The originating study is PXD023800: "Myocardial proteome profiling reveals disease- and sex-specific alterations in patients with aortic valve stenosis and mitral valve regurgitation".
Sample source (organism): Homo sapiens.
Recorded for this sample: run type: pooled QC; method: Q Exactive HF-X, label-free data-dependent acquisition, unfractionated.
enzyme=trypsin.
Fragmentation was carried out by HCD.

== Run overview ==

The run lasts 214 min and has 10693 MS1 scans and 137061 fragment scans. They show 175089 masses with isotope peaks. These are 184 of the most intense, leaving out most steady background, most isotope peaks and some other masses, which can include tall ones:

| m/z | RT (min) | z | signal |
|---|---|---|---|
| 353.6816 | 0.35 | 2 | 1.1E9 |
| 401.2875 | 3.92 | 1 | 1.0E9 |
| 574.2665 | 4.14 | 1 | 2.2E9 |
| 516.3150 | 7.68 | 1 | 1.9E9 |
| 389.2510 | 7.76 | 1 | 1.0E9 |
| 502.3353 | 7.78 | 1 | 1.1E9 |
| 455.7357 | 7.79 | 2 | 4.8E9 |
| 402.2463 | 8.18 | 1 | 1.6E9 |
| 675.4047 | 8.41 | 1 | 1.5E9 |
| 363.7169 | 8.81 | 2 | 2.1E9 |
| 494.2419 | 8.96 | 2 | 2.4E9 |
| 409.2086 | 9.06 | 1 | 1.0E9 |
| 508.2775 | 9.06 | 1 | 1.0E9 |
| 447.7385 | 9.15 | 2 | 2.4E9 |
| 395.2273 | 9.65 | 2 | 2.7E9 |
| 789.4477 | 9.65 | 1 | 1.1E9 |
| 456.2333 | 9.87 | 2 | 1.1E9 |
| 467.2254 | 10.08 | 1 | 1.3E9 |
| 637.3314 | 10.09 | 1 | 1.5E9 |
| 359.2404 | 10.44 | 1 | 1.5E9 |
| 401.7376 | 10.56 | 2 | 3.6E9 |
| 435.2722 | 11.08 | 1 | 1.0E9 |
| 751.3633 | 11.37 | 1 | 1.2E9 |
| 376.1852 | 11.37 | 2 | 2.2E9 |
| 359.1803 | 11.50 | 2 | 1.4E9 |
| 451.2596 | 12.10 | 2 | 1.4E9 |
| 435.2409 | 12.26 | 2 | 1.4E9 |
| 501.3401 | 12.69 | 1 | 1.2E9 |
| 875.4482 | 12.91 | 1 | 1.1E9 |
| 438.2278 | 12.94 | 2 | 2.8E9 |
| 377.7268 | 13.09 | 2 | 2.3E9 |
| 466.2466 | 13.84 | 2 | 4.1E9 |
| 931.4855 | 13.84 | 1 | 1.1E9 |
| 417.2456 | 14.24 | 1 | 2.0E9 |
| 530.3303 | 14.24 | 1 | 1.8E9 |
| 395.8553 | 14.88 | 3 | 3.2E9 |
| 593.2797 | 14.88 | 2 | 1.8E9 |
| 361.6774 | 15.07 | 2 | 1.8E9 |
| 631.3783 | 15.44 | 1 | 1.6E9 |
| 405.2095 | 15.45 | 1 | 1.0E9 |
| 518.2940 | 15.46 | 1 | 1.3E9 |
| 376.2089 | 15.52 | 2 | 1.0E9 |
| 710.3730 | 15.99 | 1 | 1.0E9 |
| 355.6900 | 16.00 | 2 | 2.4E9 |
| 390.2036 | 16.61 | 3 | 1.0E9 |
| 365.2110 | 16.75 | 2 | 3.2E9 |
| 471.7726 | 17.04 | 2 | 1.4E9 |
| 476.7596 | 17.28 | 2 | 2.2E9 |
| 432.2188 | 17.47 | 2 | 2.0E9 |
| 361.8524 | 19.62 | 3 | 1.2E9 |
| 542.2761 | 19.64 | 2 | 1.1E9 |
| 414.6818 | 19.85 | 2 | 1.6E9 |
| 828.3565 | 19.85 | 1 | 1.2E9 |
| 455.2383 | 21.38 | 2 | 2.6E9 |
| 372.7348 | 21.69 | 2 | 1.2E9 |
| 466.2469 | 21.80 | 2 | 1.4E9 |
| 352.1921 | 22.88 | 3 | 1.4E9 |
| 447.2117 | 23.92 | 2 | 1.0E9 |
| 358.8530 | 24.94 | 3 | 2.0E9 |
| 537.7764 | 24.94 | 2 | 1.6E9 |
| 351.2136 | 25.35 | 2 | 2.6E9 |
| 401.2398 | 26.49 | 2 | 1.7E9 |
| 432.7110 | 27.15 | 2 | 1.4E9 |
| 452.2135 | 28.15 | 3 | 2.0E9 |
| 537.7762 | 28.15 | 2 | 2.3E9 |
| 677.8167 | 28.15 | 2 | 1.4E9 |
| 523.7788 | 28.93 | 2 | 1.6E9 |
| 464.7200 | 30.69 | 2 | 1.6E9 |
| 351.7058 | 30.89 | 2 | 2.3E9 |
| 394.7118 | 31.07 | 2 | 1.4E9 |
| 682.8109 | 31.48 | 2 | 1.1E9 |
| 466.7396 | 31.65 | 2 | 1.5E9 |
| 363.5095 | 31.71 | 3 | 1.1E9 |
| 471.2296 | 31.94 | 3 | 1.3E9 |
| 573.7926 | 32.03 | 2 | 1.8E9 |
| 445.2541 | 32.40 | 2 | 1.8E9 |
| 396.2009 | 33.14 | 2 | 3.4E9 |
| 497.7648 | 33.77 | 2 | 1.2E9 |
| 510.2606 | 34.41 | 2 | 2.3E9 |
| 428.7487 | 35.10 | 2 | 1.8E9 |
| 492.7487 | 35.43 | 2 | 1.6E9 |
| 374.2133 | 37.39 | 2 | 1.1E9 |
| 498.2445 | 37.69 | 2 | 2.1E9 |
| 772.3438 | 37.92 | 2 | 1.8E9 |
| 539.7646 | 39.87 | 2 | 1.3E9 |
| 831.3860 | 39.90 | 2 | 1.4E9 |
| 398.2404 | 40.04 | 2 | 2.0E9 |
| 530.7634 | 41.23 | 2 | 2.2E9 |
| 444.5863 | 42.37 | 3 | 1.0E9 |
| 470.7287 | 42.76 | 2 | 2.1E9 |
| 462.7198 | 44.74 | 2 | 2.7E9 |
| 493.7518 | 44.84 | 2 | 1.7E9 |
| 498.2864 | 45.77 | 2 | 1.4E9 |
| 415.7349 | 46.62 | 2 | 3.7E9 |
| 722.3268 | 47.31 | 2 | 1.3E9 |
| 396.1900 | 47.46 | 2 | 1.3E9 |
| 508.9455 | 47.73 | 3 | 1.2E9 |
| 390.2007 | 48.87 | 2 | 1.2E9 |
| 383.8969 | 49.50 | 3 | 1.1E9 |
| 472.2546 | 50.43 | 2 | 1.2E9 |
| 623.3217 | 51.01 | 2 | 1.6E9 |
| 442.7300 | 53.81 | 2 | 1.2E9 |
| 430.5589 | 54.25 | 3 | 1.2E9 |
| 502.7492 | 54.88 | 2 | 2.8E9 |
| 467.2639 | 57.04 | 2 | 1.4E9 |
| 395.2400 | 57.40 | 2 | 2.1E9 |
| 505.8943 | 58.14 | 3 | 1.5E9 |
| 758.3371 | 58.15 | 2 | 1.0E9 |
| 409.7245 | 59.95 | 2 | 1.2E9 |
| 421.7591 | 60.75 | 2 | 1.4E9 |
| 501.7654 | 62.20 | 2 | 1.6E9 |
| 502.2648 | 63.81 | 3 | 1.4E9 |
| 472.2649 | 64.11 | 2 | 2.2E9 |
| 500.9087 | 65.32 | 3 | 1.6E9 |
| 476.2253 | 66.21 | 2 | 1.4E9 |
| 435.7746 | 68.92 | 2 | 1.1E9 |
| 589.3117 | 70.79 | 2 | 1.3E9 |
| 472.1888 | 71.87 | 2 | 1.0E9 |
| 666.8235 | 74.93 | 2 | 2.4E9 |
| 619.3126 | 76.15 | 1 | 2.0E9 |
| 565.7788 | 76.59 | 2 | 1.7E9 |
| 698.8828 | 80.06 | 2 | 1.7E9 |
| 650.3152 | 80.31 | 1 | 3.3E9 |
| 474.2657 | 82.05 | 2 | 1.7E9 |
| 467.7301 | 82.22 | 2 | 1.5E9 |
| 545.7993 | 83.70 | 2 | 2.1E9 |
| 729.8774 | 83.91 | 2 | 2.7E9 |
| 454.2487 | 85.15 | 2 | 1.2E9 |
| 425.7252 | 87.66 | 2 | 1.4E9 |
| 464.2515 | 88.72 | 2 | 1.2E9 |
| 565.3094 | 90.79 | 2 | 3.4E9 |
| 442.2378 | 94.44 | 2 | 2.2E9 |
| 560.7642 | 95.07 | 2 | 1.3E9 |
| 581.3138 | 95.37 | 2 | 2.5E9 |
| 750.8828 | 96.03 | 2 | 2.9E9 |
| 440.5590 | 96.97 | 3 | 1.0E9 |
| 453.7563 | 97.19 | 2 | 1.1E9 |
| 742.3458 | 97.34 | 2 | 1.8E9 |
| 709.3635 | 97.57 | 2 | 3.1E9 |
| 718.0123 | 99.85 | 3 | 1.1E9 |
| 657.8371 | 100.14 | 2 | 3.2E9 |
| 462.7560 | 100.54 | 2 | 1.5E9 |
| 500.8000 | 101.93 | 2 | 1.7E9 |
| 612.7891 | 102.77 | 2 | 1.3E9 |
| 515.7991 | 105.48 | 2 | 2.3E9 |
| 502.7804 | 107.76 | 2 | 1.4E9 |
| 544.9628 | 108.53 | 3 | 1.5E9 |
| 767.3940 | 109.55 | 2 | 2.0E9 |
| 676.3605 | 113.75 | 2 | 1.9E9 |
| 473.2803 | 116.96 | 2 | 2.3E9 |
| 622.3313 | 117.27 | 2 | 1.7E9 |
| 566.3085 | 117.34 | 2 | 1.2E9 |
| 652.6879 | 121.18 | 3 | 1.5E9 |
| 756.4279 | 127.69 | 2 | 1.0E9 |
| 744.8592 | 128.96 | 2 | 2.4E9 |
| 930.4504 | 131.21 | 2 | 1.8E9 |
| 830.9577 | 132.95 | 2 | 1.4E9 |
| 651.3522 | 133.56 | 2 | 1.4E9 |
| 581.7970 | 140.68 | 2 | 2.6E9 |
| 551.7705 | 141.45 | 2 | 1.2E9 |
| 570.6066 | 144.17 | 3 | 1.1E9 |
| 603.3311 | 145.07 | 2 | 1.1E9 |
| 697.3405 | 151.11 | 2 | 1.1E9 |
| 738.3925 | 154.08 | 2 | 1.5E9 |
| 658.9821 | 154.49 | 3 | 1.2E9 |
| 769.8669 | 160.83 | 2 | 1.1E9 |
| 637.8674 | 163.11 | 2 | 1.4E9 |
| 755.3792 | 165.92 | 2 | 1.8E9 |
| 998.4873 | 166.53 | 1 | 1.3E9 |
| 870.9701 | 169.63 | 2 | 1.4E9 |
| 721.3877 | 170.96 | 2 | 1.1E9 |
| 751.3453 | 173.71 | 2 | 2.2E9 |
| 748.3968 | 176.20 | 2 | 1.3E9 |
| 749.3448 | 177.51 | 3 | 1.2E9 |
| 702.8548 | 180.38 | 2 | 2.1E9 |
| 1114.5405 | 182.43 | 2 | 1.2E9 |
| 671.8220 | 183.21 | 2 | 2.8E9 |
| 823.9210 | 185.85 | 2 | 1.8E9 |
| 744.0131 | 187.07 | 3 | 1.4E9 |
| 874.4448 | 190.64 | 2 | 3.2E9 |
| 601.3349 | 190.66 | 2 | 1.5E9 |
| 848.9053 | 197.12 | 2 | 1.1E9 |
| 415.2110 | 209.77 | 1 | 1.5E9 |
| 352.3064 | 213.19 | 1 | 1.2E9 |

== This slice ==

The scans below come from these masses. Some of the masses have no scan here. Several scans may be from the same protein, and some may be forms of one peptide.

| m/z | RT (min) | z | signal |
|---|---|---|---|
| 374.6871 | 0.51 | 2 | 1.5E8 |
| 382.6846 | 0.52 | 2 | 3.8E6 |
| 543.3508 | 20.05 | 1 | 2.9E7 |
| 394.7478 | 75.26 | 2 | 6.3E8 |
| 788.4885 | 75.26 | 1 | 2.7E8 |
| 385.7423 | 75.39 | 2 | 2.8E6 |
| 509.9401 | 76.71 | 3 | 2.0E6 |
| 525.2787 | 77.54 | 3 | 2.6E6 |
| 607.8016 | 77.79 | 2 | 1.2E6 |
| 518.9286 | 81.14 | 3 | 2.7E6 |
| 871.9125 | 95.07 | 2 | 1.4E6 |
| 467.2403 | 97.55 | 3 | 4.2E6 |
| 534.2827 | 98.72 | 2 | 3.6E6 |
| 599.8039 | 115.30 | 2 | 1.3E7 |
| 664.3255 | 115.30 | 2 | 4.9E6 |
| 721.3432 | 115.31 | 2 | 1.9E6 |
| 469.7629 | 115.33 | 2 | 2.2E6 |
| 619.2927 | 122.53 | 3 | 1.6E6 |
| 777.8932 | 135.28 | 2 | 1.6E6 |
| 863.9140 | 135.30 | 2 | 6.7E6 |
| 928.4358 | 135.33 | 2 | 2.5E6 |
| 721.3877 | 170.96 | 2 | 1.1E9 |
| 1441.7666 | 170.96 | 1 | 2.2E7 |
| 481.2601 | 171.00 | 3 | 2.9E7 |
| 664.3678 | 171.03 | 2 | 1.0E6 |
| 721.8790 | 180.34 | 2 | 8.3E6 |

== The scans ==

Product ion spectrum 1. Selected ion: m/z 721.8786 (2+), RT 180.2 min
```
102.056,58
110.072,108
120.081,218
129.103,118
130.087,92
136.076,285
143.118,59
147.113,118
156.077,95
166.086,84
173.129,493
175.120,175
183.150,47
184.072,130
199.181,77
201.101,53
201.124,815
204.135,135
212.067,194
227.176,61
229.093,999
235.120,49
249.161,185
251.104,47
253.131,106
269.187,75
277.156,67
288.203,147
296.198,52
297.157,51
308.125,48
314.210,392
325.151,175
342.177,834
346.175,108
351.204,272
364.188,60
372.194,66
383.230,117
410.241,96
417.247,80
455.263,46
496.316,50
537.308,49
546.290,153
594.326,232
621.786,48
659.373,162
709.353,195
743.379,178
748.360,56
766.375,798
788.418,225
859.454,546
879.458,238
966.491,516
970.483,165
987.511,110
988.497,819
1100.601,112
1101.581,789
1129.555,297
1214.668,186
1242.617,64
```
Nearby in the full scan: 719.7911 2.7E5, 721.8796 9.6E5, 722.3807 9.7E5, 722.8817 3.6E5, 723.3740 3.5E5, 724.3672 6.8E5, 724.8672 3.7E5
Ion assignments:
y1 +R 175.120
y2 +L 288.203
y3 +E 417.247
y4 +E 546.290
y5 +L 659.373
y6 +E 788.418
y7 +A 859.454
y8 +Q[Deamidated] 988.497
y9 +L 1101.581
y10 +L 1214.668
b2 +NN 229.093
b3 +L 342.177
b4 +L 455.263
y8-H2O 970.483
b2-NH3 212.067
b3-NH3 325.151
b7-H2O 766.375
b8-H2O 879.458
a2 201.101
int. LL-CO 199.181
int. LL 227.176
imm E 102.056
Proposed peptide: NNLLQ[Deamidated]AELEELR (confidence 99%)
Source protein: Myosin-7 (MYH7, P12883) (or a close relative)

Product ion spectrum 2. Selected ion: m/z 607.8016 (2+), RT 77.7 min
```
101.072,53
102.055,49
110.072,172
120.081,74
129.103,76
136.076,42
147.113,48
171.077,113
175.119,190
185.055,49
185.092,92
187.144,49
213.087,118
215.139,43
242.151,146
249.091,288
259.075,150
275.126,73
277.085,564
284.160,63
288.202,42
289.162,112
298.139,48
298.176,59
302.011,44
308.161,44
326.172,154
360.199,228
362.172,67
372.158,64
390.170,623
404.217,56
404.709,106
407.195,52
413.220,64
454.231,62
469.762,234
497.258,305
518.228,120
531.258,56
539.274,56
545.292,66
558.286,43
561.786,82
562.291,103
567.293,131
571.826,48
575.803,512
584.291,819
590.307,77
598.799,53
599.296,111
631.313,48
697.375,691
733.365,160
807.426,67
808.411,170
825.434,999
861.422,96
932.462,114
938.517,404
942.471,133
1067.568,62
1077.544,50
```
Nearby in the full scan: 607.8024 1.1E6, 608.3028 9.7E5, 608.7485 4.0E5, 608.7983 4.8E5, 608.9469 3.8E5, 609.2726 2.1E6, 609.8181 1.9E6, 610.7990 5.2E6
Ion assignments:
y1 +R 175.119
y2 +N 289.162
y3 +A 360.199
y4 +H 497.258
y5 +S 584.291
y6 +L 697.375
y7 +Q 825.434
y7++ 413.220
y8 +I 938.517
y8++ 469.762
y9 +E 1067.568
b2 +M[Oxidation]E 277.085
b3 +I 390.170
b4 +Q 518.228
b5 +L 631.313
y7-H2O 807.426
y7-NH3 808.411
y7-H2O++ 404.217
y7-NH3++ 404.709
b2-CH4SO 213.087
b2-H2O 259.075
b3-CH4SO 326.172
b3-H2O 372.158
b4-CH4SO 454.231
a2 249.091
a3 362.172
precursor-CH4SO++ 575.803
precursor-H2O++ 598.799
int. IQ 242.151
imm Q 101.072
imm E 102.055
imm H 110.072
Proposed peptide: M[Oxidation]EIQLSHANR (confidence 99%)
Source protein: Myosin-7 (MYH7, P12883) (or a close relative)

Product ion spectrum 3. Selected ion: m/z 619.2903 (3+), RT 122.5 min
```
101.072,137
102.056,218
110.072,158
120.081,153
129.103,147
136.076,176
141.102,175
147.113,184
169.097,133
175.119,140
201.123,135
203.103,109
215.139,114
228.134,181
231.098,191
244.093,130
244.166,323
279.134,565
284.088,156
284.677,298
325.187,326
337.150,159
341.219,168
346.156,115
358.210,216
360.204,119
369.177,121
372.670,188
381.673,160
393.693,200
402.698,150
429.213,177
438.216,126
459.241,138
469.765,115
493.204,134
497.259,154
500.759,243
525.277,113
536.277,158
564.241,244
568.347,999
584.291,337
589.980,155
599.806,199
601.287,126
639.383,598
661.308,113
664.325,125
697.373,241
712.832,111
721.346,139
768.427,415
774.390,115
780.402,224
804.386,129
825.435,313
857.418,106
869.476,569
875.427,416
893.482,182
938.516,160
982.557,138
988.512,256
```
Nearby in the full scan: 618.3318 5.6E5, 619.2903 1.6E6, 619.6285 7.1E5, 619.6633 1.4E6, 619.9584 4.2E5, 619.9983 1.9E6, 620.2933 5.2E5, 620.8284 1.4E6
Compared with scan 2, the neutral mass is about 641.26 Da heavier. Shared peaks include scan 2's y1, y3, y4, y5, y6, y7, y8 and y8++.
Ion assignments:
y1 +R 175.119
y3 +AN 360.204
y4 +H 497.259
y5 +S 584.291
y6 +L 697.373
y7 +Q 825.435
y8 +I 938.516
y8++ 469.765
y10++ +ME 599.806
y11++ +E 664.325
y12++ +N 721.346
y9-H2O++ 525.277
y12-NH3++ 712.832
b3-H2O 284.088
a1 102.056
imm Q 101.072
imm H 110.072
Proposed peptide: EGDLNEMEIQLSHANR (confidence 99%)
Source protein: Myosin-7 (MYH7, P12883) (or a close relative)

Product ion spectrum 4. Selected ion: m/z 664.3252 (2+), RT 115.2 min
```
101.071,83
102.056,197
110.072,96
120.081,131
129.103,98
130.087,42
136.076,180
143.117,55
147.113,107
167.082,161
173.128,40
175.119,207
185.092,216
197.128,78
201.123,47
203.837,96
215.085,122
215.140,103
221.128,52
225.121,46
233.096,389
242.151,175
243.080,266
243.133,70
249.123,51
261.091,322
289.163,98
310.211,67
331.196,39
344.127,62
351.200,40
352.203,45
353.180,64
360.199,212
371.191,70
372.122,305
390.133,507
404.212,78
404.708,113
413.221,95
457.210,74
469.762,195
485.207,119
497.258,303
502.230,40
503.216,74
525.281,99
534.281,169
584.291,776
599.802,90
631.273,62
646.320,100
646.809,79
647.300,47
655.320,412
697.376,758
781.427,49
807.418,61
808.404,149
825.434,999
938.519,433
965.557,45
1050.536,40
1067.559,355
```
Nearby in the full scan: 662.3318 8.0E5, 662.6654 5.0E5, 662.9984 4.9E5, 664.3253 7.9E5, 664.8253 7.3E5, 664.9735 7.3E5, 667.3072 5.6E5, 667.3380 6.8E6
Against scan 3, this peptide measures about 528.21 Da lighter. Shared peaks include that scan's y3, y4, y5, y6, y7, y8, y8++ and y10++.
Ion assignments:
y1 +R 175.119
y2 +N 289.163
y3 +A 360.199
y4 +H 497.258
y5 +S 584.291
y6 +L 697.376
y7 +Q 825.434
y7++ 413.221
y8 +I 938.519
y8++ 469.762
y9 +E 1067.559
y9++ 534.281
y10++ +M 599.802
b2 +EM 261.091
b3 +E 390.133
b4 +I 503.216
b5 +Q 631.273
y7-H2O 807.418
y7-NH3 808.404
y7-H2O++ 404.212
y7-NH3++ 404.708
y9-NH3 1050.536
y9-H2O++ 525.281
b2-H2O 243.080
b3-H2O 372.122
b4-H2O 485.207
a1 102.056
a2 233.096
precursor-H2O++ 655.320
int. LS-CO 173.128
int. LS 201.123
int. EI-CO 215.140
int. EI-H2O 225.121
int. IQ 242.151
int. EI 243.133
int. EIQ-H2O 353.180
int. EIQ 371.191
int. MEIQ 502.230
imm Q 101.071
imm H 110.072
Proposed peptide: EMEIQLSHANR (confidence 99%)
Source protein: Myosin-7 (MYH7, P12883) (or a close relative)

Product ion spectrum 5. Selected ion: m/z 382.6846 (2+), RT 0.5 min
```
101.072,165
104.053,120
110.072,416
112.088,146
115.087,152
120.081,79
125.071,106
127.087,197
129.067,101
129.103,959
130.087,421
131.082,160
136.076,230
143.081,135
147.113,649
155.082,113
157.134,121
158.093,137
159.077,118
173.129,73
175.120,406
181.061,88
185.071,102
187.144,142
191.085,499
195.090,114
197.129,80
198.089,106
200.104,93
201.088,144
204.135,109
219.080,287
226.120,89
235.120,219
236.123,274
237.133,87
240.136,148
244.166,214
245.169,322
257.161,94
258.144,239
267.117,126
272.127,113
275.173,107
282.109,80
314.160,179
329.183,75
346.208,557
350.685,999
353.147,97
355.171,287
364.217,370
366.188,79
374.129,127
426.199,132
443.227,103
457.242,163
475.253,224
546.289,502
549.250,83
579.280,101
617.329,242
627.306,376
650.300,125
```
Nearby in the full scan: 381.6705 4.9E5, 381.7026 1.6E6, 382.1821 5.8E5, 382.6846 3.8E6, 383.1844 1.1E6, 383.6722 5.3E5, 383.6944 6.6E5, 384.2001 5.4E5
Ion assignments:
y1 +K 147.113
y2 +Q 275.173
y3 +A 346.208
y4 +E 475.253
y5 +A 546.289
y6 +A 617.329
b2 +M[Oxidation]A 219.080
y1-H2O 129.103
y1-NH3 130.087
y2-H2O 257.161
y2-NH3 258.144
y3-NH3 329.183
y4-H2O 457.242
b2-CH4SO 155.082
b3-CH4SO 226.120
b5-CH4SO 426.199
a2 191.085
precursor-CH4SO++ 350.685
int. AAE 272.127
imm Q 101.072
imm M 104.053
Proposed peptide: M[Oxidation]AAEAQK (confidence 99%)
Source protein: Myosin-7 (MYH7, P12883) (or a close relative)

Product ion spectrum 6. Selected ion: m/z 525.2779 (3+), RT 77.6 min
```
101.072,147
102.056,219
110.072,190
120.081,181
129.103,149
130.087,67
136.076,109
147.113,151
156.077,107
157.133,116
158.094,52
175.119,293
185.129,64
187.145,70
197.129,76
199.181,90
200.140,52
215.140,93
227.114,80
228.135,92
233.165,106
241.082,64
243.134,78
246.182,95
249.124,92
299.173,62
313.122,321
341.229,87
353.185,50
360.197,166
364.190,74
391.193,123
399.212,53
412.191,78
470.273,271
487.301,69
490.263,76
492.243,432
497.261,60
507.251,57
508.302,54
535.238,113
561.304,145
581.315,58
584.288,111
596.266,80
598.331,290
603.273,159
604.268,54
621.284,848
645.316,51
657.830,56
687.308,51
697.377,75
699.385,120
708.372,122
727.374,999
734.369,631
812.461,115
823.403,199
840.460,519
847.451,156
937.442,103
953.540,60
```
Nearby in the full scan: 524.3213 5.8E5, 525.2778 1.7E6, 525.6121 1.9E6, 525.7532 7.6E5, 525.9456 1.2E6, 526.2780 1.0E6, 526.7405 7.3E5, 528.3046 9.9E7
Ion assignments: none
Proposed peptide: not identified

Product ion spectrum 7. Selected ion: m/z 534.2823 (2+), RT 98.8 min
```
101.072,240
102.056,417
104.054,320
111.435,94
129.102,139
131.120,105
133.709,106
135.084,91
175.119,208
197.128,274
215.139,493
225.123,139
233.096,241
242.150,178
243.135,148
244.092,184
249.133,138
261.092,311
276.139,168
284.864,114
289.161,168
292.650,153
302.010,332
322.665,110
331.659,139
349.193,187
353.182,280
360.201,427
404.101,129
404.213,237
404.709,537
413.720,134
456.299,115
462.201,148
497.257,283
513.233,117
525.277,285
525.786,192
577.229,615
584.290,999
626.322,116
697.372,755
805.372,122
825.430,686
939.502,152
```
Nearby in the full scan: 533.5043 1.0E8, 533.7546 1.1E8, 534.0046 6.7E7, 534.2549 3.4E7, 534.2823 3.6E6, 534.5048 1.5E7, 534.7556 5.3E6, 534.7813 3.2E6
Relative to scan 4, this peptide measures about 260.09 Da lighter. Shared peaks include that scan's y1, y2, y3, y4, y5, y6 and y7. Shifted by that mass: scan 4's b4 to 243.135 (b2 here).
Ion assignments:
y1 +R 175.119
y2 +N 289.161
y3 +A 360.201
y4 +H 497.257
y4++ 249.133
y5 +S 584.290
y5++ 292.650
y6 +L 697.372
y6++ 349.193
y7 +Q 825.430
b2 +EI 243.135
y7-H2O++ 404.213
y7-NH3++ 404.709
b2-H2O 225.123
b3-H2O 353.182
a1 102.056
a2 215.139
precursor-H2O++ 525.277
int. IQ 242.150
imm Q 101.072
Proposed peptide: EIQLSHANR (confidence 99%)
Source protein: Myosin-7 (MYH7, P12883) (or a close relative)

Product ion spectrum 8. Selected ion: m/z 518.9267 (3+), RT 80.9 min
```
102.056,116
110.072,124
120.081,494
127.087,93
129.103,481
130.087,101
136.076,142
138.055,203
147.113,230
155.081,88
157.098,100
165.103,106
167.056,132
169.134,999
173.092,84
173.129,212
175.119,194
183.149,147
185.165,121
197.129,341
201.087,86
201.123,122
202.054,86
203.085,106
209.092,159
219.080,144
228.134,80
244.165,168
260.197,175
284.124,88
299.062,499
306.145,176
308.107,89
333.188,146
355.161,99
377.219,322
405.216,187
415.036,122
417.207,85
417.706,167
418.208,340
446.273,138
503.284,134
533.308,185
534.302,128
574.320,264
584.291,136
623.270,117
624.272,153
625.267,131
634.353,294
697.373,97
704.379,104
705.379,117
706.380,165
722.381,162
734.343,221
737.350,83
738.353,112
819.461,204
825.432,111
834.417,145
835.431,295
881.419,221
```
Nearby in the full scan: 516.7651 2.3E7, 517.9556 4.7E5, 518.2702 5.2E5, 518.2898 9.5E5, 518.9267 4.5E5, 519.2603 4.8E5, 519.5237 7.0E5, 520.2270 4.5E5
Compared with scan 4, this peptide measures about 227.12 Da heavier. Recurring here: scan 4's y1, y5, y6 and y7.
Ion assignments:
y1 +R 175.119
y5 584.291
y6 +L 697.373
y7 +Q 825.432
b2 +LN 228.134
imm E 102.056
imm H 110.072
Proposed peptide: LNEMEIQLSHANR (confidence 75%) / something else (confidence 25%)
Source protein: Myosin-7 (MYH7, P12883) (or a close relative), if the peptide is right

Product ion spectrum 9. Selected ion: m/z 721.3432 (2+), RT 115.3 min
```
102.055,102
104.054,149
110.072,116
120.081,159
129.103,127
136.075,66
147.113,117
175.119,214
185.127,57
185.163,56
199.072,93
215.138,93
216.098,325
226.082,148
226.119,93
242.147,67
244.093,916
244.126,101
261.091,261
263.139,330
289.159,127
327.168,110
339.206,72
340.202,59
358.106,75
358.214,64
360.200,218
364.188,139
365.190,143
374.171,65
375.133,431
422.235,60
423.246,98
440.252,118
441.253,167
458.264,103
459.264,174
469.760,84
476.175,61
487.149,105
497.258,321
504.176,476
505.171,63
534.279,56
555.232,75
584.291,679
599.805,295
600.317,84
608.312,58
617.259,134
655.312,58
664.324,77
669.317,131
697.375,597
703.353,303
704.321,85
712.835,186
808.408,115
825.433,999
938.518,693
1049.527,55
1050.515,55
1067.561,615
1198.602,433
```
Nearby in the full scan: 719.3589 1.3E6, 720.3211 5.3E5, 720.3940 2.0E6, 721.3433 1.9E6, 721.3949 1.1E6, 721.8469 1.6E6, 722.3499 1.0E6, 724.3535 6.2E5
Relative to scan 4, the neutral mass is about 114.04 Da heavier. The peaks in common include scan 4's y5, y6, y7, y8, y8++, y9, y9++ and y10++. Moved by the same mass: scan 4's b2 to 375.133 (b3 here), b3 to 504.176 (b4 here), b4 to 617.259 (b5 here).
Ion assignments:
y1 +R 175.119
y2 +N 289.159
y3 +A 360.200
y4 +H 497.258
y5 +S 584.291
y6 +L 697.375
y7 +Q 825.433
y8 +I 938.518
y8++ 469.760
y9 +E 1067.561
y9++ 534.279
y10 +M 1198.602
y10++ 599.805
y11++ +E 664.324
b2 +NE 244.093
b3 +M 375.133
b4 +E 504.176
b5 +I 617.259
y7-NH3 808.408
b2-H2O 226.082
b3-NH3 358.106
b4-NH3 487.149
a2 216.098
precursor-NH3++ 712.835
int. EM 261.091
imm E 102.055
imm M 104.054
imm H 110.072
Proposed peptide: NEMEIQLSHANR (confidence 90%)
Source protein: Myosin-7 (MYH7, P12883) (or a close relative)

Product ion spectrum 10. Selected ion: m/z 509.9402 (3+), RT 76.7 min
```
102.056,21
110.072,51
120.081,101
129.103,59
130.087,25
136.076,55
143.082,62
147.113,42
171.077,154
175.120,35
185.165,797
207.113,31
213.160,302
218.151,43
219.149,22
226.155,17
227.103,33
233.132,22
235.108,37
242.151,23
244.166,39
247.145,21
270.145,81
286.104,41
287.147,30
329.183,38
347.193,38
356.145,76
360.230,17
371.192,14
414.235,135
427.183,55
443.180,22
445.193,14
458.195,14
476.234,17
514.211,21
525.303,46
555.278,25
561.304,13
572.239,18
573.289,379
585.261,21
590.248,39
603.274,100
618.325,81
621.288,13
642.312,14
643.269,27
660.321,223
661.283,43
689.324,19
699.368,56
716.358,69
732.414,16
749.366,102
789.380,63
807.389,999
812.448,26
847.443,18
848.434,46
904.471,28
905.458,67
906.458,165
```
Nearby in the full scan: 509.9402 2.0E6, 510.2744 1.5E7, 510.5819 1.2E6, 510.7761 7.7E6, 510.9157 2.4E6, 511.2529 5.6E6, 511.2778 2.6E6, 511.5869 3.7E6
Ion assignments:
y1 +R 175.120
y5 603.274
y6 +I 716.358
b6 699.368
b7 +L 812.448
y5-H2O 585.261
imm E 102.056
Proposed peptide: KLAEQELIET[Dehydrated]SER (confidence 15%) / KLAEQELIETS[Dehydrated]ER (confidence 10%) / KLAEQELIETSE[Dehydrated]R (confidence 5%) / KLAEQELIE[Dehydrated]TSER (confidence 5%) / something else (confidence 65%)
Source protein: Myosin-7 (MYH7, P12883) (or a close relative), if the peptide is right

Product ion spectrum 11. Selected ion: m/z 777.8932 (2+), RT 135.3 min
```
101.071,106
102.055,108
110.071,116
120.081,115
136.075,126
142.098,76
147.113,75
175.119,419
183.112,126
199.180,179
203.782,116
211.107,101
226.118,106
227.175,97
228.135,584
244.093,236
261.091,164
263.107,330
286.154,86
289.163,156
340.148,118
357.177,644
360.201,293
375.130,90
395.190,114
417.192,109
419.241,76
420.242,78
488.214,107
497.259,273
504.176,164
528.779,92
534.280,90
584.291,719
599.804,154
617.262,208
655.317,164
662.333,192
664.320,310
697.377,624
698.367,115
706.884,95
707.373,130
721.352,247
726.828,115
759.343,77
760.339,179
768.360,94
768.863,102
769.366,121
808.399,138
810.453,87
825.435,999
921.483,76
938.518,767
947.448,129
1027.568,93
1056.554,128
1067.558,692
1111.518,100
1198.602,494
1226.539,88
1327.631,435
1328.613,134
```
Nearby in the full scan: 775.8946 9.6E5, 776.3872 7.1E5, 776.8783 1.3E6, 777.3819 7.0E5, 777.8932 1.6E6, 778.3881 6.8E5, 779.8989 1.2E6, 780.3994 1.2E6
Compared with scan 9, the neutral mass is about 113.10 Da heavier. Shared peaks include scan 9's y6, y7, y8, y9, y9++, y10, y10++ and y11++. Shifted by that mass: scan 9's b4 to 617.262 (b5 here).
Ion assignments:
y1 +R 175.119
y2 +N 289.163
y3 +A 360.201
y4 +H 497.259
y5 +S 584.291
y6 +L 697.377
y7 +Q 825.435
y8 +I 938.518
y9 +E 1067.558
y9++ 534.280
y10 +M 1198.602
y10++ 599.804
y11++ +E 664.320
y12++ +N 721.352
b2 +LN 228.135
b3 +E 357.177
b4 +M 488.214
b5 +E 617.262
y8-NH3 921.483
y11-H2O++ 655.317
b2-NH3 211.107
b3-NH3 340.148
int. NE 244.093
int. EM 261.091
int. NEME 504.176
imm Q 101.071
imm E 102.055
imm H 110.071
Proposed peptide: LNEMEIQLSHANR (confidence 99%)
Source protein: Myosin-7 (MYH7, P12883) (or a close relative)

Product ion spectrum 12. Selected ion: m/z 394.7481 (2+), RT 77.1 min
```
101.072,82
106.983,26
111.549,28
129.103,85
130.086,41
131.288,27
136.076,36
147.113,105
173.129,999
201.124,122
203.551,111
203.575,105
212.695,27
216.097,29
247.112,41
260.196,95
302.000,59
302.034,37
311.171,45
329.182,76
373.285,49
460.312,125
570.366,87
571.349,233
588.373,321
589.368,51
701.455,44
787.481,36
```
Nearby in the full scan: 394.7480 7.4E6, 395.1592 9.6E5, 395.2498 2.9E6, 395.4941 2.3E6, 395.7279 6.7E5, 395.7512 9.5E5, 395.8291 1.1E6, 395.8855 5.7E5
Ion assignments:
y1 +K 147.113
y2 +L 260.196
y3 +L 373.285
y4 +S 460.312
y5 +Q 588.373
y6 +L 701.455
b2 +SL 201.124
b3 +Q 329.182
y1-H2O 129.103
y1-NH3 130.086
y5-H2O 570.366
y5-NH3 571.349
b3-H2O 311.171
a2 173.129
int. QS 216.097
imm Q 101.072
Proposed peptide: SLQSLLK (confidence 98%)
Source protein: Myosin-7 (MYH7, P12883) (or a close relative)

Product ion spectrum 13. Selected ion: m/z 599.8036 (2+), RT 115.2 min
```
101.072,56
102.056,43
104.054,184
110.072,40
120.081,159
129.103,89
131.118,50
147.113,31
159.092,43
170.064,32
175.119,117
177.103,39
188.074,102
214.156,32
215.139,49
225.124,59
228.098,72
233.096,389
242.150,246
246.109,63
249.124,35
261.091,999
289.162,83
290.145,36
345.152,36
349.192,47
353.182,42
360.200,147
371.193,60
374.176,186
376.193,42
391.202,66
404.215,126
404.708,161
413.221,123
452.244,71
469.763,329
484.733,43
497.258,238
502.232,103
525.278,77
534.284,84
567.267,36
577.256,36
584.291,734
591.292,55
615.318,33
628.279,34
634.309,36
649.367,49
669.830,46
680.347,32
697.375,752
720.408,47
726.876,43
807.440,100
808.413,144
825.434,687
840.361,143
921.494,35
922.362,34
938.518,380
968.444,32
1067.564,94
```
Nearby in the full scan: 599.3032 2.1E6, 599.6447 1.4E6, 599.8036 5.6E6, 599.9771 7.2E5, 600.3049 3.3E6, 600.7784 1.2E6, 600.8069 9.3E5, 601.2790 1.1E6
Against scan 2, this peptide measures about 16.00 Da lighter. The peaks in common include scan 2's y4, y5, y6, y7, y7++, y8, y8++ and y9. Shifted by that mass: that scan's b2 to 261.091, b3 to 374.176, b4 to 502.232, b5 to 615.318.
Ion assignments:
y1 +R 175.119
y2 +N 289.162
y3 +A 360.200
y4 +H 497.258
y5 +S 584.291
y6 +L 697.375
y6++ 349.192
y7 +Q 825.434
y7++ 413.221
y8 +I 938.518
y8++ 469.763
y9 +E 1067.564
y9++ 534.284
b2 +ME 261.091
b3 +I 374.176
b4 +Q 502.232
b5 +L 615.318
y5-NH3 567.267
y6-NH3 680.347
y7-NH3 808.413
y7-H2O++ 404.215
y7-NH3++ 404.708
y8-NH3 921.494
y9-H2O++ 525.278
a2 233.096
precursor-NH3++ 591.292
int. IQ-CO 214.156
int. IQ 242.150
int. EIQ-H2O 353.182
int. EIQ 371.193
imm Q 101.072
imm E 102.056
imm M 104.054
imm H 110.072
Proposed peptide: MEIQLSHANR (confidence 99%)
Source protein: Myosin-7 (MYH7, P12883) (or a close relative)

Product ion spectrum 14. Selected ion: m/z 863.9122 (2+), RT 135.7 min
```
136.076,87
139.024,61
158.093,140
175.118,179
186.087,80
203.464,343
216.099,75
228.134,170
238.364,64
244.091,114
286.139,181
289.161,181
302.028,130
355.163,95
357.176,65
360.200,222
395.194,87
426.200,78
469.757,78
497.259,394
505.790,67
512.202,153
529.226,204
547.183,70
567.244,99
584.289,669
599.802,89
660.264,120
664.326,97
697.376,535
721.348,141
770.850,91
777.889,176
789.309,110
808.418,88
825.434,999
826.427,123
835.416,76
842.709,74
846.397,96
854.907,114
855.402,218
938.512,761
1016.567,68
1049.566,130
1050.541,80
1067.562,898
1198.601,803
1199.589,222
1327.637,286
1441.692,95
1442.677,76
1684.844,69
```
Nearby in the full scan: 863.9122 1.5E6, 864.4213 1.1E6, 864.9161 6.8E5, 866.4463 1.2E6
Relative to scan 3, the neutral mass is about 129.04 Da lighter. The peaks in common include that scan's y5, y6, y7, y8, y8++, y10++, y11++ and y12++.
Ion assignments:
y1 +R 175.118
y2 +N 289.161
y3 +A 360.200
y4 +H 497.259
y5 +S 584.289
y6 +L 697.376
y7 +Q 825.434
y8 +I 938.512
y8++ 469.757
y9 +E 1067.562
y10 +M 1198.601
y10++ 599.802
y11 +E 1327.637
y11++ 664.326
y12 +N 1441.692
y12++ 721.348
y13++ +L 777.889
b3 +GDL 286.139
b5 +NE 529.226
b6 +M 660.264
b7 +E 789.309
y1-NH3 158.093
y7-NH3 808.418
y9-NH3 1050.541
b5-NH3 512.202
precursor-H2O++ 854.907
precursor-NH3++ 855.402
int. AN 186.087
int. NE-CO 216.099
int. LN 228.134
int. NE 244.091
int. LNE 357.176
Proposed peptide: GDLNEMEIQLSHANR (confidence 99%)
Source protein: Myosin-7 (MYH7, P12883) (or a close relative)

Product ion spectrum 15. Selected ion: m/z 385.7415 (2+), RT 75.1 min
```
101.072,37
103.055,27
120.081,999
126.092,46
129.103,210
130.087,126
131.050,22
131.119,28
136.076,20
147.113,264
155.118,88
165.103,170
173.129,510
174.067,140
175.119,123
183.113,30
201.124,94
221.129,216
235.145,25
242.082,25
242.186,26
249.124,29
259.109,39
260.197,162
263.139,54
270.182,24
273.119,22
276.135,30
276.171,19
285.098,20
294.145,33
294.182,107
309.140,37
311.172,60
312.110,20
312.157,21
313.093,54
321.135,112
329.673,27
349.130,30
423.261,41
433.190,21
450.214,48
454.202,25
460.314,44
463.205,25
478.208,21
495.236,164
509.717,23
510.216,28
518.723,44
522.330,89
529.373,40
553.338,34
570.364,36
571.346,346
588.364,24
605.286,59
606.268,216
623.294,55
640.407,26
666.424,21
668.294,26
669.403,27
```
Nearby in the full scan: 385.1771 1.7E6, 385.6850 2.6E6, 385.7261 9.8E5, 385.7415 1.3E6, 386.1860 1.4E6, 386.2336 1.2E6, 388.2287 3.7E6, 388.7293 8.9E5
Compared with scan 12, this peptide measures about 18.01 Da lighter. Recurring here: that scan's y1, y2 and y4. Moved by the same mass: that scan's b2 to 183.113, b3 to 311.172.
Ion assignments:
y1 +K 147.113
y2 +L 260.197
y4 +SL 460.314
b2 +S[Dehydrated]L 183.113
b3 +Q 311.172
y1-H2O 129.103
y1-NH3 130.087
y2-H2O 242.186
y5-H2O 570.364
y5-NH3 571.346
b2-H2O 165.103
b3-NH3 294.145
a2 155.118
imm Q 101.072
Proposed peptide: S[Dehydrated]LQSLLK (confidence 85%) / something else (confidence 15%)
Source protein: Myosin-7 (MYH7, P12883) (or a close relative)

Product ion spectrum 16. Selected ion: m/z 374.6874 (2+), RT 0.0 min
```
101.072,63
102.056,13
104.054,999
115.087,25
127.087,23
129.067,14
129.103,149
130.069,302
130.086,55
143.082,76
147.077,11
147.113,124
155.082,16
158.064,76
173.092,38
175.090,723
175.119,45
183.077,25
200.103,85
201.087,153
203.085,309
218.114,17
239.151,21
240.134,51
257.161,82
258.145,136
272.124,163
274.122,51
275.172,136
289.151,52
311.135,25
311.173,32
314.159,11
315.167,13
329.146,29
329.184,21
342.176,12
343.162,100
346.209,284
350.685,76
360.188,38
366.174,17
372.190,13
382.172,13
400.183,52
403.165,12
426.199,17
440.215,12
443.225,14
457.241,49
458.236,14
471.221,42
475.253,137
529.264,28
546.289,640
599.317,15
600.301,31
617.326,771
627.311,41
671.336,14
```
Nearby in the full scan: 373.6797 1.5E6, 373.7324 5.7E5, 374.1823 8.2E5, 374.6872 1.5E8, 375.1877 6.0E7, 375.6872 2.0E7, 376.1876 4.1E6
Against scan 5, the neutral mass is about 15.99 Da lighter. The peaks in common include scan 5's y1, y2, y3, y4, y5 and y6. Shifted by that mass: that scan's b2 to 203.085.
Ion assignments:
y1 +K 147.113
y2 +Q 275.172
y3 +A 346.209
y4 +E 475.253
y5 +A 546.289
y6 +A 617.326
b2 +MA 203.085
b3 +A 274.122
b4 +E 403.165
y1-H2O 129.103
y1-NH3 130.086
y2-H2O 257.161
y2-NH3 258.145
y3-NH3 329.184
y4-H2O 457.241
y5-NH3 529.264
y6-H2O 599.317
y6-NH3 600.301
a2 175.090
precursor-NH3++ 366.174
int. AA-CO 115.087
int. AA 143.082
int. AE-CO 173.092
int. AE-H2O 183.077
int. AQ 200.103
int. AE 201.087
int. AAE 272.124
int. EAQ-H2O 311.135
int. EAQ 329.146
int. AAEA 343.162
int. AEAQ 400.183
imm Q 101.072
imm E 102.056
imm M 104.054
Proposed peptide: MAAEAQK (confidence 99%)
Source protein: Myosin-7 (MYH7, P12883) (or a close relative)

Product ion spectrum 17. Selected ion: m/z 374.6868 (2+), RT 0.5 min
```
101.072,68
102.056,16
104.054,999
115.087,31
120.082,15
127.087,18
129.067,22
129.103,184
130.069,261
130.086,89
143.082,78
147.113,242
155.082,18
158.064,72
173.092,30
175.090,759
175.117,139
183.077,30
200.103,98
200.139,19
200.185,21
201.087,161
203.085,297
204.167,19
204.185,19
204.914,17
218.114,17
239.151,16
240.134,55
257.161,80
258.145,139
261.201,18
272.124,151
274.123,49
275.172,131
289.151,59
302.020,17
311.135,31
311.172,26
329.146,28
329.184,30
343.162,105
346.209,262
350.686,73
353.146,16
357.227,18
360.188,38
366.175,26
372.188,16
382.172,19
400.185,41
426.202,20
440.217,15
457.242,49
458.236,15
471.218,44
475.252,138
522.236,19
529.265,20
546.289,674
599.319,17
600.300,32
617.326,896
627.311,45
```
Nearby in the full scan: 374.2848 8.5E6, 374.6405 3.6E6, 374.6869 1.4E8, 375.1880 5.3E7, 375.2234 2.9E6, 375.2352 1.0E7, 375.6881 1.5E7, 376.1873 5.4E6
Same precursor as scan 16. Shared peaks include scan 16's b2, b3, y1, y2, y3, y4, y5 and y6.
Ion assignments:
y1 +K 147.113
y2 +Q 275.172
y3 +A 346.209
y4 +E 475.252
y5 +A 546.289
y6 +A 617.326
b2 +MA 203.085
b3 +A 274.123
y1-H2O 129.103
y1-NH3 130.086
y2-H2O 257.161
y2-NH3 258.145
y3-NH3 329.184
y4-H2O 457.242
y5-NH3 529.265
y6-H2O 599.319
y6-NH3 600.300
a2 175.090
precursor-NH3++ 366.175
int. AA-CO 115.087
int. AA 143.082
int. AE-CO 173.092
int. AE-H2O 183.077
int. AQ 200.103
int. AE 201.087
int. AAE 272.124
int. EAQ-H2O 311.135
int. EAQ 329.146
int. AAEA 343.162
int. AEAQ 400.185
imm Q 101.072
imm E 102.056
imm M 104.054
Proposed peptide: MAAEAQK (confidence 99%)
Source protein: Myosin-7 (MYH7, P12883) (or a close relative)

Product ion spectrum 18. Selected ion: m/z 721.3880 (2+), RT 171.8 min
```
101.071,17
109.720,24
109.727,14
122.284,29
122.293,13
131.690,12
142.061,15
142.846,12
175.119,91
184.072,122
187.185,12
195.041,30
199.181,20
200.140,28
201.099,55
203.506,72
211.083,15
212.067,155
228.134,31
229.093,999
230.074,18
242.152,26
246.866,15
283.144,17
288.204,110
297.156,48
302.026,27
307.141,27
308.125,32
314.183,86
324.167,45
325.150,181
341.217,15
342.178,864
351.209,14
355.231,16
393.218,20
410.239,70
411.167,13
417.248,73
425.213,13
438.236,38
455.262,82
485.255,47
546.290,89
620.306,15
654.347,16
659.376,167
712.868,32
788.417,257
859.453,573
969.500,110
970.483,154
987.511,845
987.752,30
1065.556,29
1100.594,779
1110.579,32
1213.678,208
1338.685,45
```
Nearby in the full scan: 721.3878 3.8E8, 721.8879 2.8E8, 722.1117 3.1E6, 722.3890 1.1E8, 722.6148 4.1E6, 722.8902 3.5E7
Relative to scan 1, the neutral mass is about 0.98 Da lighter. Recurring here: scan 1's b4, y1, y2, y3, y4, y5, y6 and y7. Moved by the same mass: scan 1's y8 to 987.511, y9 to 1100.594, y10 to 1213.678.
Ion assignments:
y1 +R 175.119
y2 +L 288.204
y3 +E 417.248
y4 +E 546.290
y5 +L 659.376
y6 +E 788.417
y7 +A 859.453
y8 +Q 987.511
y9 +L 1100.594
y10 +L 1213.678
b2 +NN 229.093
b3 +L 342.178
b4 +L 455.262
y8-H2O 969.500
y8-NH3 970.483
y8-H2O++ 485.255
b2-H2O 211.083
b2-NH3 212.067
b3-H2O 324.167
b3-NH3 325.150
b4-NH3 438.236
a2 201.099
a3 314.183
precursor-NH3++ 712.868
int. NL-CO 200.140
int. NL 228.134
int. LQ 242.152
int. NLL 341.217
int. LLQ 355.231
imm Q 101.071
Proposed peptide: NNLLQAELEELR (confidence 99%)
Source protein: Myosin-7 (MYH7, P12883) (or a close relative)

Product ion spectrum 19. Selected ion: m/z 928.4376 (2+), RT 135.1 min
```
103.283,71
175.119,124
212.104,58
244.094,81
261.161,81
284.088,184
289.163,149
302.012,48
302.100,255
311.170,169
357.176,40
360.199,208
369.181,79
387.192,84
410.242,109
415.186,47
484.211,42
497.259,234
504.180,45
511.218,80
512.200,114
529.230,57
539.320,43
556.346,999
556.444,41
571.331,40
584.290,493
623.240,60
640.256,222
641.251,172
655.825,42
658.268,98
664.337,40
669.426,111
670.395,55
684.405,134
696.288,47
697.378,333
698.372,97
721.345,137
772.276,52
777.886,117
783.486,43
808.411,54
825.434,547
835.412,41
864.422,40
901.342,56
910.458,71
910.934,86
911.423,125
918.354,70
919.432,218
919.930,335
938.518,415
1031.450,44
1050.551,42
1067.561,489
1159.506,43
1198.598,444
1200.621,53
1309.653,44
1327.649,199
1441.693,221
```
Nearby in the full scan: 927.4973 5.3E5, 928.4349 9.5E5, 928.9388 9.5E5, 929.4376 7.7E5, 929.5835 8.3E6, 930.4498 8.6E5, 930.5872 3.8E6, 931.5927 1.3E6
Same neutral mass as scan 3, in a different charge state, but 13 min later. Recurring here: that scan's y3, y4, y5, y6, y7, y8, y11++ and y12++.
Ion assignments:
y1 +R 175.119
y2 +N 289.163
y3 +A 360.199
y4 +H 497.259
y5 +S 584.290
y6 +L 697.378
y7 +Q 825.434
y8 +I 938.518
y9 +E 1067.561
y10 +M 1198.598
y11 +E 1327.649
y11++ 664.337
y12 +N 1441.693
y12++ 721.345
y13++ +L 777.886
y14++ +D 835.412
b3 +EGD 302.100
b4 +L 415.186
b5 +N 529.230
b6 +E 658.268
b8 +ME 918.354
b9 +I 1031.450
b10 +Q 1159.506
y7-NH3 808.411
y9-NH3 1050.551
y11-H2O 1309.653
b3-H2O 284.088
b5-H2O 511.218
b5-NH3 512.200
b6-H2O 640.256
b6-NH3 641.251
b7-NH3 772.276
b8-NH3 901.342
precursor-H2O++ 919.432
precursor-NH3++ 919.930
int. NE 244.094
int. LNE 357.176
int. NEME 504.180
Proposed peptide: EGDLNEMEIQLSHANR (confidence 99%)
Source protein: Myosin-7 (MYH7, P12883) (or a close relative)

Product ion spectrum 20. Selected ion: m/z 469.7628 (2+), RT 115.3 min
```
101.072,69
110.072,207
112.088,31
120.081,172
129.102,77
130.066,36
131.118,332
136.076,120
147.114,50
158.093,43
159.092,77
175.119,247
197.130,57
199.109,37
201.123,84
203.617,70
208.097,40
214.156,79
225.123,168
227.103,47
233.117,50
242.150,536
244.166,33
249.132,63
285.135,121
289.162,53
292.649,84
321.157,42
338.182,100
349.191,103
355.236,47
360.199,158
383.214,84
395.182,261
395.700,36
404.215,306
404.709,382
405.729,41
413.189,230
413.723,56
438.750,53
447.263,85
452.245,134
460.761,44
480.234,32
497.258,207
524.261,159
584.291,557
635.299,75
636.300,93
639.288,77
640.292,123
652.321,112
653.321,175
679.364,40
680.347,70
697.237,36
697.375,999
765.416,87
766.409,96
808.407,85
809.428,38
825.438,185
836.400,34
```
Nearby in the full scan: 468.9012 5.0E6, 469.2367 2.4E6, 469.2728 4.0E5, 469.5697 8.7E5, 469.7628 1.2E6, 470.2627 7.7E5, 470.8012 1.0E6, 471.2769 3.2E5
Compared with scan 7, the neutral mass is about 129.04 Da lighter. Recurring here: that scan's y3, y4, y4++, y5, y5++, y6, y6++ and y7.
Ion assignments:
y1 +R 175.119
y2 +N 289.162
y3 +A 360.199
y4 +H 497.258
y4++ 249.132
y5 +S 584.291
y5++ 292.649
y6 +L 697.375
y6++ 349.191
y7 +Q 825.438
b2 +IQ 242.150
b3 +L 355.236
y1-NH3 158.093
y4-NH3 480.234
y6-H2O 679.364
y6-NH3 680.347
y7-NH3 808.407
y7-H2O++ 404.215
y7-NH3++ 404.709
b2-NH3 225.123
a2 214.156
precursor-H2O++ 460.761
int. LS 201.123
int. LSH 338.182
imm Q 101.072
imm H 110.072
imm R-NH3 112.088
Proposed peptide: IQLSHANR (confidence 99%)
Source protein: Myosin-7 (MYH7, P12883) (or a close relative)

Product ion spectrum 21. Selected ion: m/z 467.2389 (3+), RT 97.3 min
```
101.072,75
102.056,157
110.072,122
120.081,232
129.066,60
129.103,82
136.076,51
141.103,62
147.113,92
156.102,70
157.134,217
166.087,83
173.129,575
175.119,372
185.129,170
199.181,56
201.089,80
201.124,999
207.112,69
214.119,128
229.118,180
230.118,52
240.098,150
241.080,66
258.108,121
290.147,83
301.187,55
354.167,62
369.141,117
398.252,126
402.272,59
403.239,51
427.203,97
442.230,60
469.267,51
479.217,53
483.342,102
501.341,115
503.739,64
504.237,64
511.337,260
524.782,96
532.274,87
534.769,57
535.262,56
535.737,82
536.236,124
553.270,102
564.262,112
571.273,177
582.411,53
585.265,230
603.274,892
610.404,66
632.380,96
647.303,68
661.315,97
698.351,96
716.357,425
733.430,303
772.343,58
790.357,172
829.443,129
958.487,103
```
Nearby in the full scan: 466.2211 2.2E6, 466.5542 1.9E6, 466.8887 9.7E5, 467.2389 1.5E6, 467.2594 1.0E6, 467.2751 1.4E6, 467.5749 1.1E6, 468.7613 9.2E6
Ion assignments:
y1 +R 175.119
y5 603.274
y6 +I 716.357
y7 +L 829.443
y8 +E 958.487
b2 +LA 185.129
b4 +EQ 442.230
b5 +E 571.273
y5-H2O 585.265
y6-H2O 698.351
y9-H2O++ 534.769
y9-NH3++ 535.262
a2 157.134
imm Q 101.072
imm E 102.056
Proposed peptide: LAEQELIET[Dehydrated]SER (confidence 35%) / LAEQELIETS[Dehydrated]ER (confidence 20%) / LAEQELIE[Dehydrated]TSER (confidence 15%) / LAEQELIETSE[Dehydrated]R (confidence 15%)
Source protein: Myosin-7 (MYH7, P12883) (or a close relative)

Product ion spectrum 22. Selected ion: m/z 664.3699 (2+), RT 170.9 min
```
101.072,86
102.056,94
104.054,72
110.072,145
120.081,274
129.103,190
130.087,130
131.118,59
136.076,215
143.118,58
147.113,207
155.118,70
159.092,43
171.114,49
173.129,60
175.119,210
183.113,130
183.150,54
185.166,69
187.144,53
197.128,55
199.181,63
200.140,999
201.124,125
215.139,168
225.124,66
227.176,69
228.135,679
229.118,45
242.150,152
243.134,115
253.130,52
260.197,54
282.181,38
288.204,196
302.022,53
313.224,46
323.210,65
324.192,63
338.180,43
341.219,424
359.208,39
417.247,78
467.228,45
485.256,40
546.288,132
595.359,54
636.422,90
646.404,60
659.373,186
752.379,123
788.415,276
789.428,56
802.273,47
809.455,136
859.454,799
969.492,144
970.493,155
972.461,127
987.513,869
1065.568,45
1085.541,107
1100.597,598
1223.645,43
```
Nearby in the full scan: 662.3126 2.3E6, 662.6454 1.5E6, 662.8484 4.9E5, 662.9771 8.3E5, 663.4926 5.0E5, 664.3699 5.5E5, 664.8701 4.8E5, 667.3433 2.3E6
Ion assignments:
y1 +R 175.119
y2 +L 288.204
y3 +E 417.247
y4 +E 546.288
y5 +I 659.373
y6 +E 788.415
y7 +A 859.454
y8 +Q 987.513
y9 +L 1100.597
b2 +NL 228.135
b3 +L 341.219
y8-NH3 970.493
y8-H2O++ 485.256
b3-H2O 323.210
b3-NH3 324.192
a2 200.140
a3 313.224
int. LL-CO 199.181
int. EI-CO 215.139
int. EI-H2O 225.124
int. LL 227.176
int. LQ 242.150
int. EI 243.134
imm Q 101.072
imm E 102.056
Proposed peptide: NLLQAEIEELR (confidence 45%) / NLLQAELEELR (confidence 45%)
Source protein: Myosin-7 (MYH7, P12883) (or a close relative)

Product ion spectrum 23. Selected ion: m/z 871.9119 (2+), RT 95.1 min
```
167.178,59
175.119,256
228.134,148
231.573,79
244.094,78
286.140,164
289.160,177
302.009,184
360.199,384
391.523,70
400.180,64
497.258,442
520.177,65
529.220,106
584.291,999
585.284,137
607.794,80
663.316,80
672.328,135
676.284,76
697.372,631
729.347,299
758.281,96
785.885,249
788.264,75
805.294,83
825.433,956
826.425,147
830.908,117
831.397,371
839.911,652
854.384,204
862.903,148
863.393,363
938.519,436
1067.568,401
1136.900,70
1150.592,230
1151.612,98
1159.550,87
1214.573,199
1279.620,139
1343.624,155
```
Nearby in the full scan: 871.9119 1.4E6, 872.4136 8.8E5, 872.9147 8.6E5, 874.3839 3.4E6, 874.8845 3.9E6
Against scan 14, the neutral mass is about 16.00 Da heavier. Shared peaks include that scan's y2, y3, y4, y5, y6, y7, y8 and y9. Shifted by that mass, divided by the ion's charge: that scan's b7 to 805.294, y10++ to 607.794, y11 to 1343.624, y11++ to 672.328, y12++ to 729.347.
Ion assignments:
y1 +R 175.119
y2 +N 289.160
y3 +A 360.199
y4 +H 497.258
y5 +S 584.291
y6 +L 697.372
y7 +Q 825.433
y8 +I 938.519
y9 +E 1067.568
y10 +M[Oxidation] 1214.573
y10++ 607.794
y11 +E 1343.624
y11++ 672.328
y12++ +N 729.347
y13++ +L 785.885
b3 +GDL 286.140
b4 +N 400.180
b5 +E 529.220
b7 +M[Oxidation]E 805.294
b10 +IQL 1159.550
y10-CH4SO 1150.592
y11-H2O++ 663.316
b7-NH3 788.264
b8-CH4SO 854.384
precursor-CH4SO++ 839.911
precursor-H2O++ 862.903
precursor-NH3++ 863.393
int. LN 228.134
int. NE 244.094
Proposed peptide: GDLNEM[Oxidation]EIQLSHANR (confidence 99%)
Source protein: Myosin-7 (MYH7, P12883) (or a close relative)

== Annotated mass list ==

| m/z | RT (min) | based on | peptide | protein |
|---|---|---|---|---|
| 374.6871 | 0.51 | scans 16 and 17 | MAAEAQK | MYH7 (or a close relative) |
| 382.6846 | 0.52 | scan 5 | M[Oxidation]AAEAQK | MYH7 (or a close relative) |
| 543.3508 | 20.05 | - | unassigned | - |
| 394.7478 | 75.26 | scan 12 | SLQSLLK | MYH7 (or a close relative) |
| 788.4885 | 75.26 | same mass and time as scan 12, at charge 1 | SLQSLLK | MYH7 (or a close relative) |
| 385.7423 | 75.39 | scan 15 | S[Dehydrated]LQSLLK | MYH7 (or a close relative) |
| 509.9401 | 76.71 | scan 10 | KLAEQELIET[Dehydrated]SER (only a guess) | MYH7 (or a close relative), if the peptide is right |
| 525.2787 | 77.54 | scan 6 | unassigned | - |
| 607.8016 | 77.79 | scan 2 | M[Oxidation]EIQLSHANR | MYH7 (or a close relative) |
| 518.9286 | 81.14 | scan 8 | LNEMEIQLSHANR (uncertain) | MYH7 (or a close relative), if the peptide is right |
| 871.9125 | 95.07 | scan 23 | GDLNEM[Oxidation]EIQLSHANR | MYH7 (or a close relative) |
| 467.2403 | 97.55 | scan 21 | LAEQELIET[Dehydrated]SER (site uncertain) | MYH7 (or a close relative) |
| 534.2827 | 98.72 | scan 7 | EIQLSHANR | MYH7 (or a close relative) |
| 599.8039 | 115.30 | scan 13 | MEIQLSHANR | MYH7 (or a close relative) |
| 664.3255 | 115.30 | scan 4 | EMEIQLSHANR | MYH7 (or a close relative) |
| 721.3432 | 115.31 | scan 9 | NEMEIQLSHANR | MYH7 (or a close relative) |
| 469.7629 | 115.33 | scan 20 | IQLSHANR | MYH7 (or a close relative) |
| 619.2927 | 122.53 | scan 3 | EGDLNEMEIQLSHANR | MYH7 (or a close relative) |
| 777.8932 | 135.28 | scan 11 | LNEMEIQLSHANR | MYH7 (or a close relative) |
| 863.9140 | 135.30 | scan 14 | GDLNEMEIQLSHANR | MYH7 (or a close relative) |
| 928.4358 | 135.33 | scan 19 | EGDLNEMEIQLSHANR | MYH7 (or a close relative) |
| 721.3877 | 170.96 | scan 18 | NNLLQAELEELR | MYH7 (or a close relative) |
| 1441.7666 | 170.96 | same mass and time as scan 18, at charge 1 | NNLLQAELEELR | MYH7 (or a close relative) |
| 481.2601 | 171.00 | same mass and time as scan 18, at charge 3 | NNLLQAELEELR | MYH7 (or a close relative) |
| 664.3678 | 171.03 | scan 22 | NLLQAEIEELR (I or L uncertain) | MYH7 (or a close relative) |
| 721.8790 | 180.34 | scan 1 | NNLLQ[Deamidated]AELEELR | MYH7 (or a close relative) |

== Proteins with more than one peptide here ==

- Scans 1, 2, 3, 4, 5, 7, 9, 11, 12, 13, 14, 15, 16, 17, 18, 19, 20, 21, 22 and 23: 13 peptides of Myosin-7 (MYH7, P12883). These scans cover residues 1619-1641, 1645-1651, 1678-1689 and 1701-1712 of its 1935 residues. Each could also come from a close relative. Scans 8 and 10 may belong here too.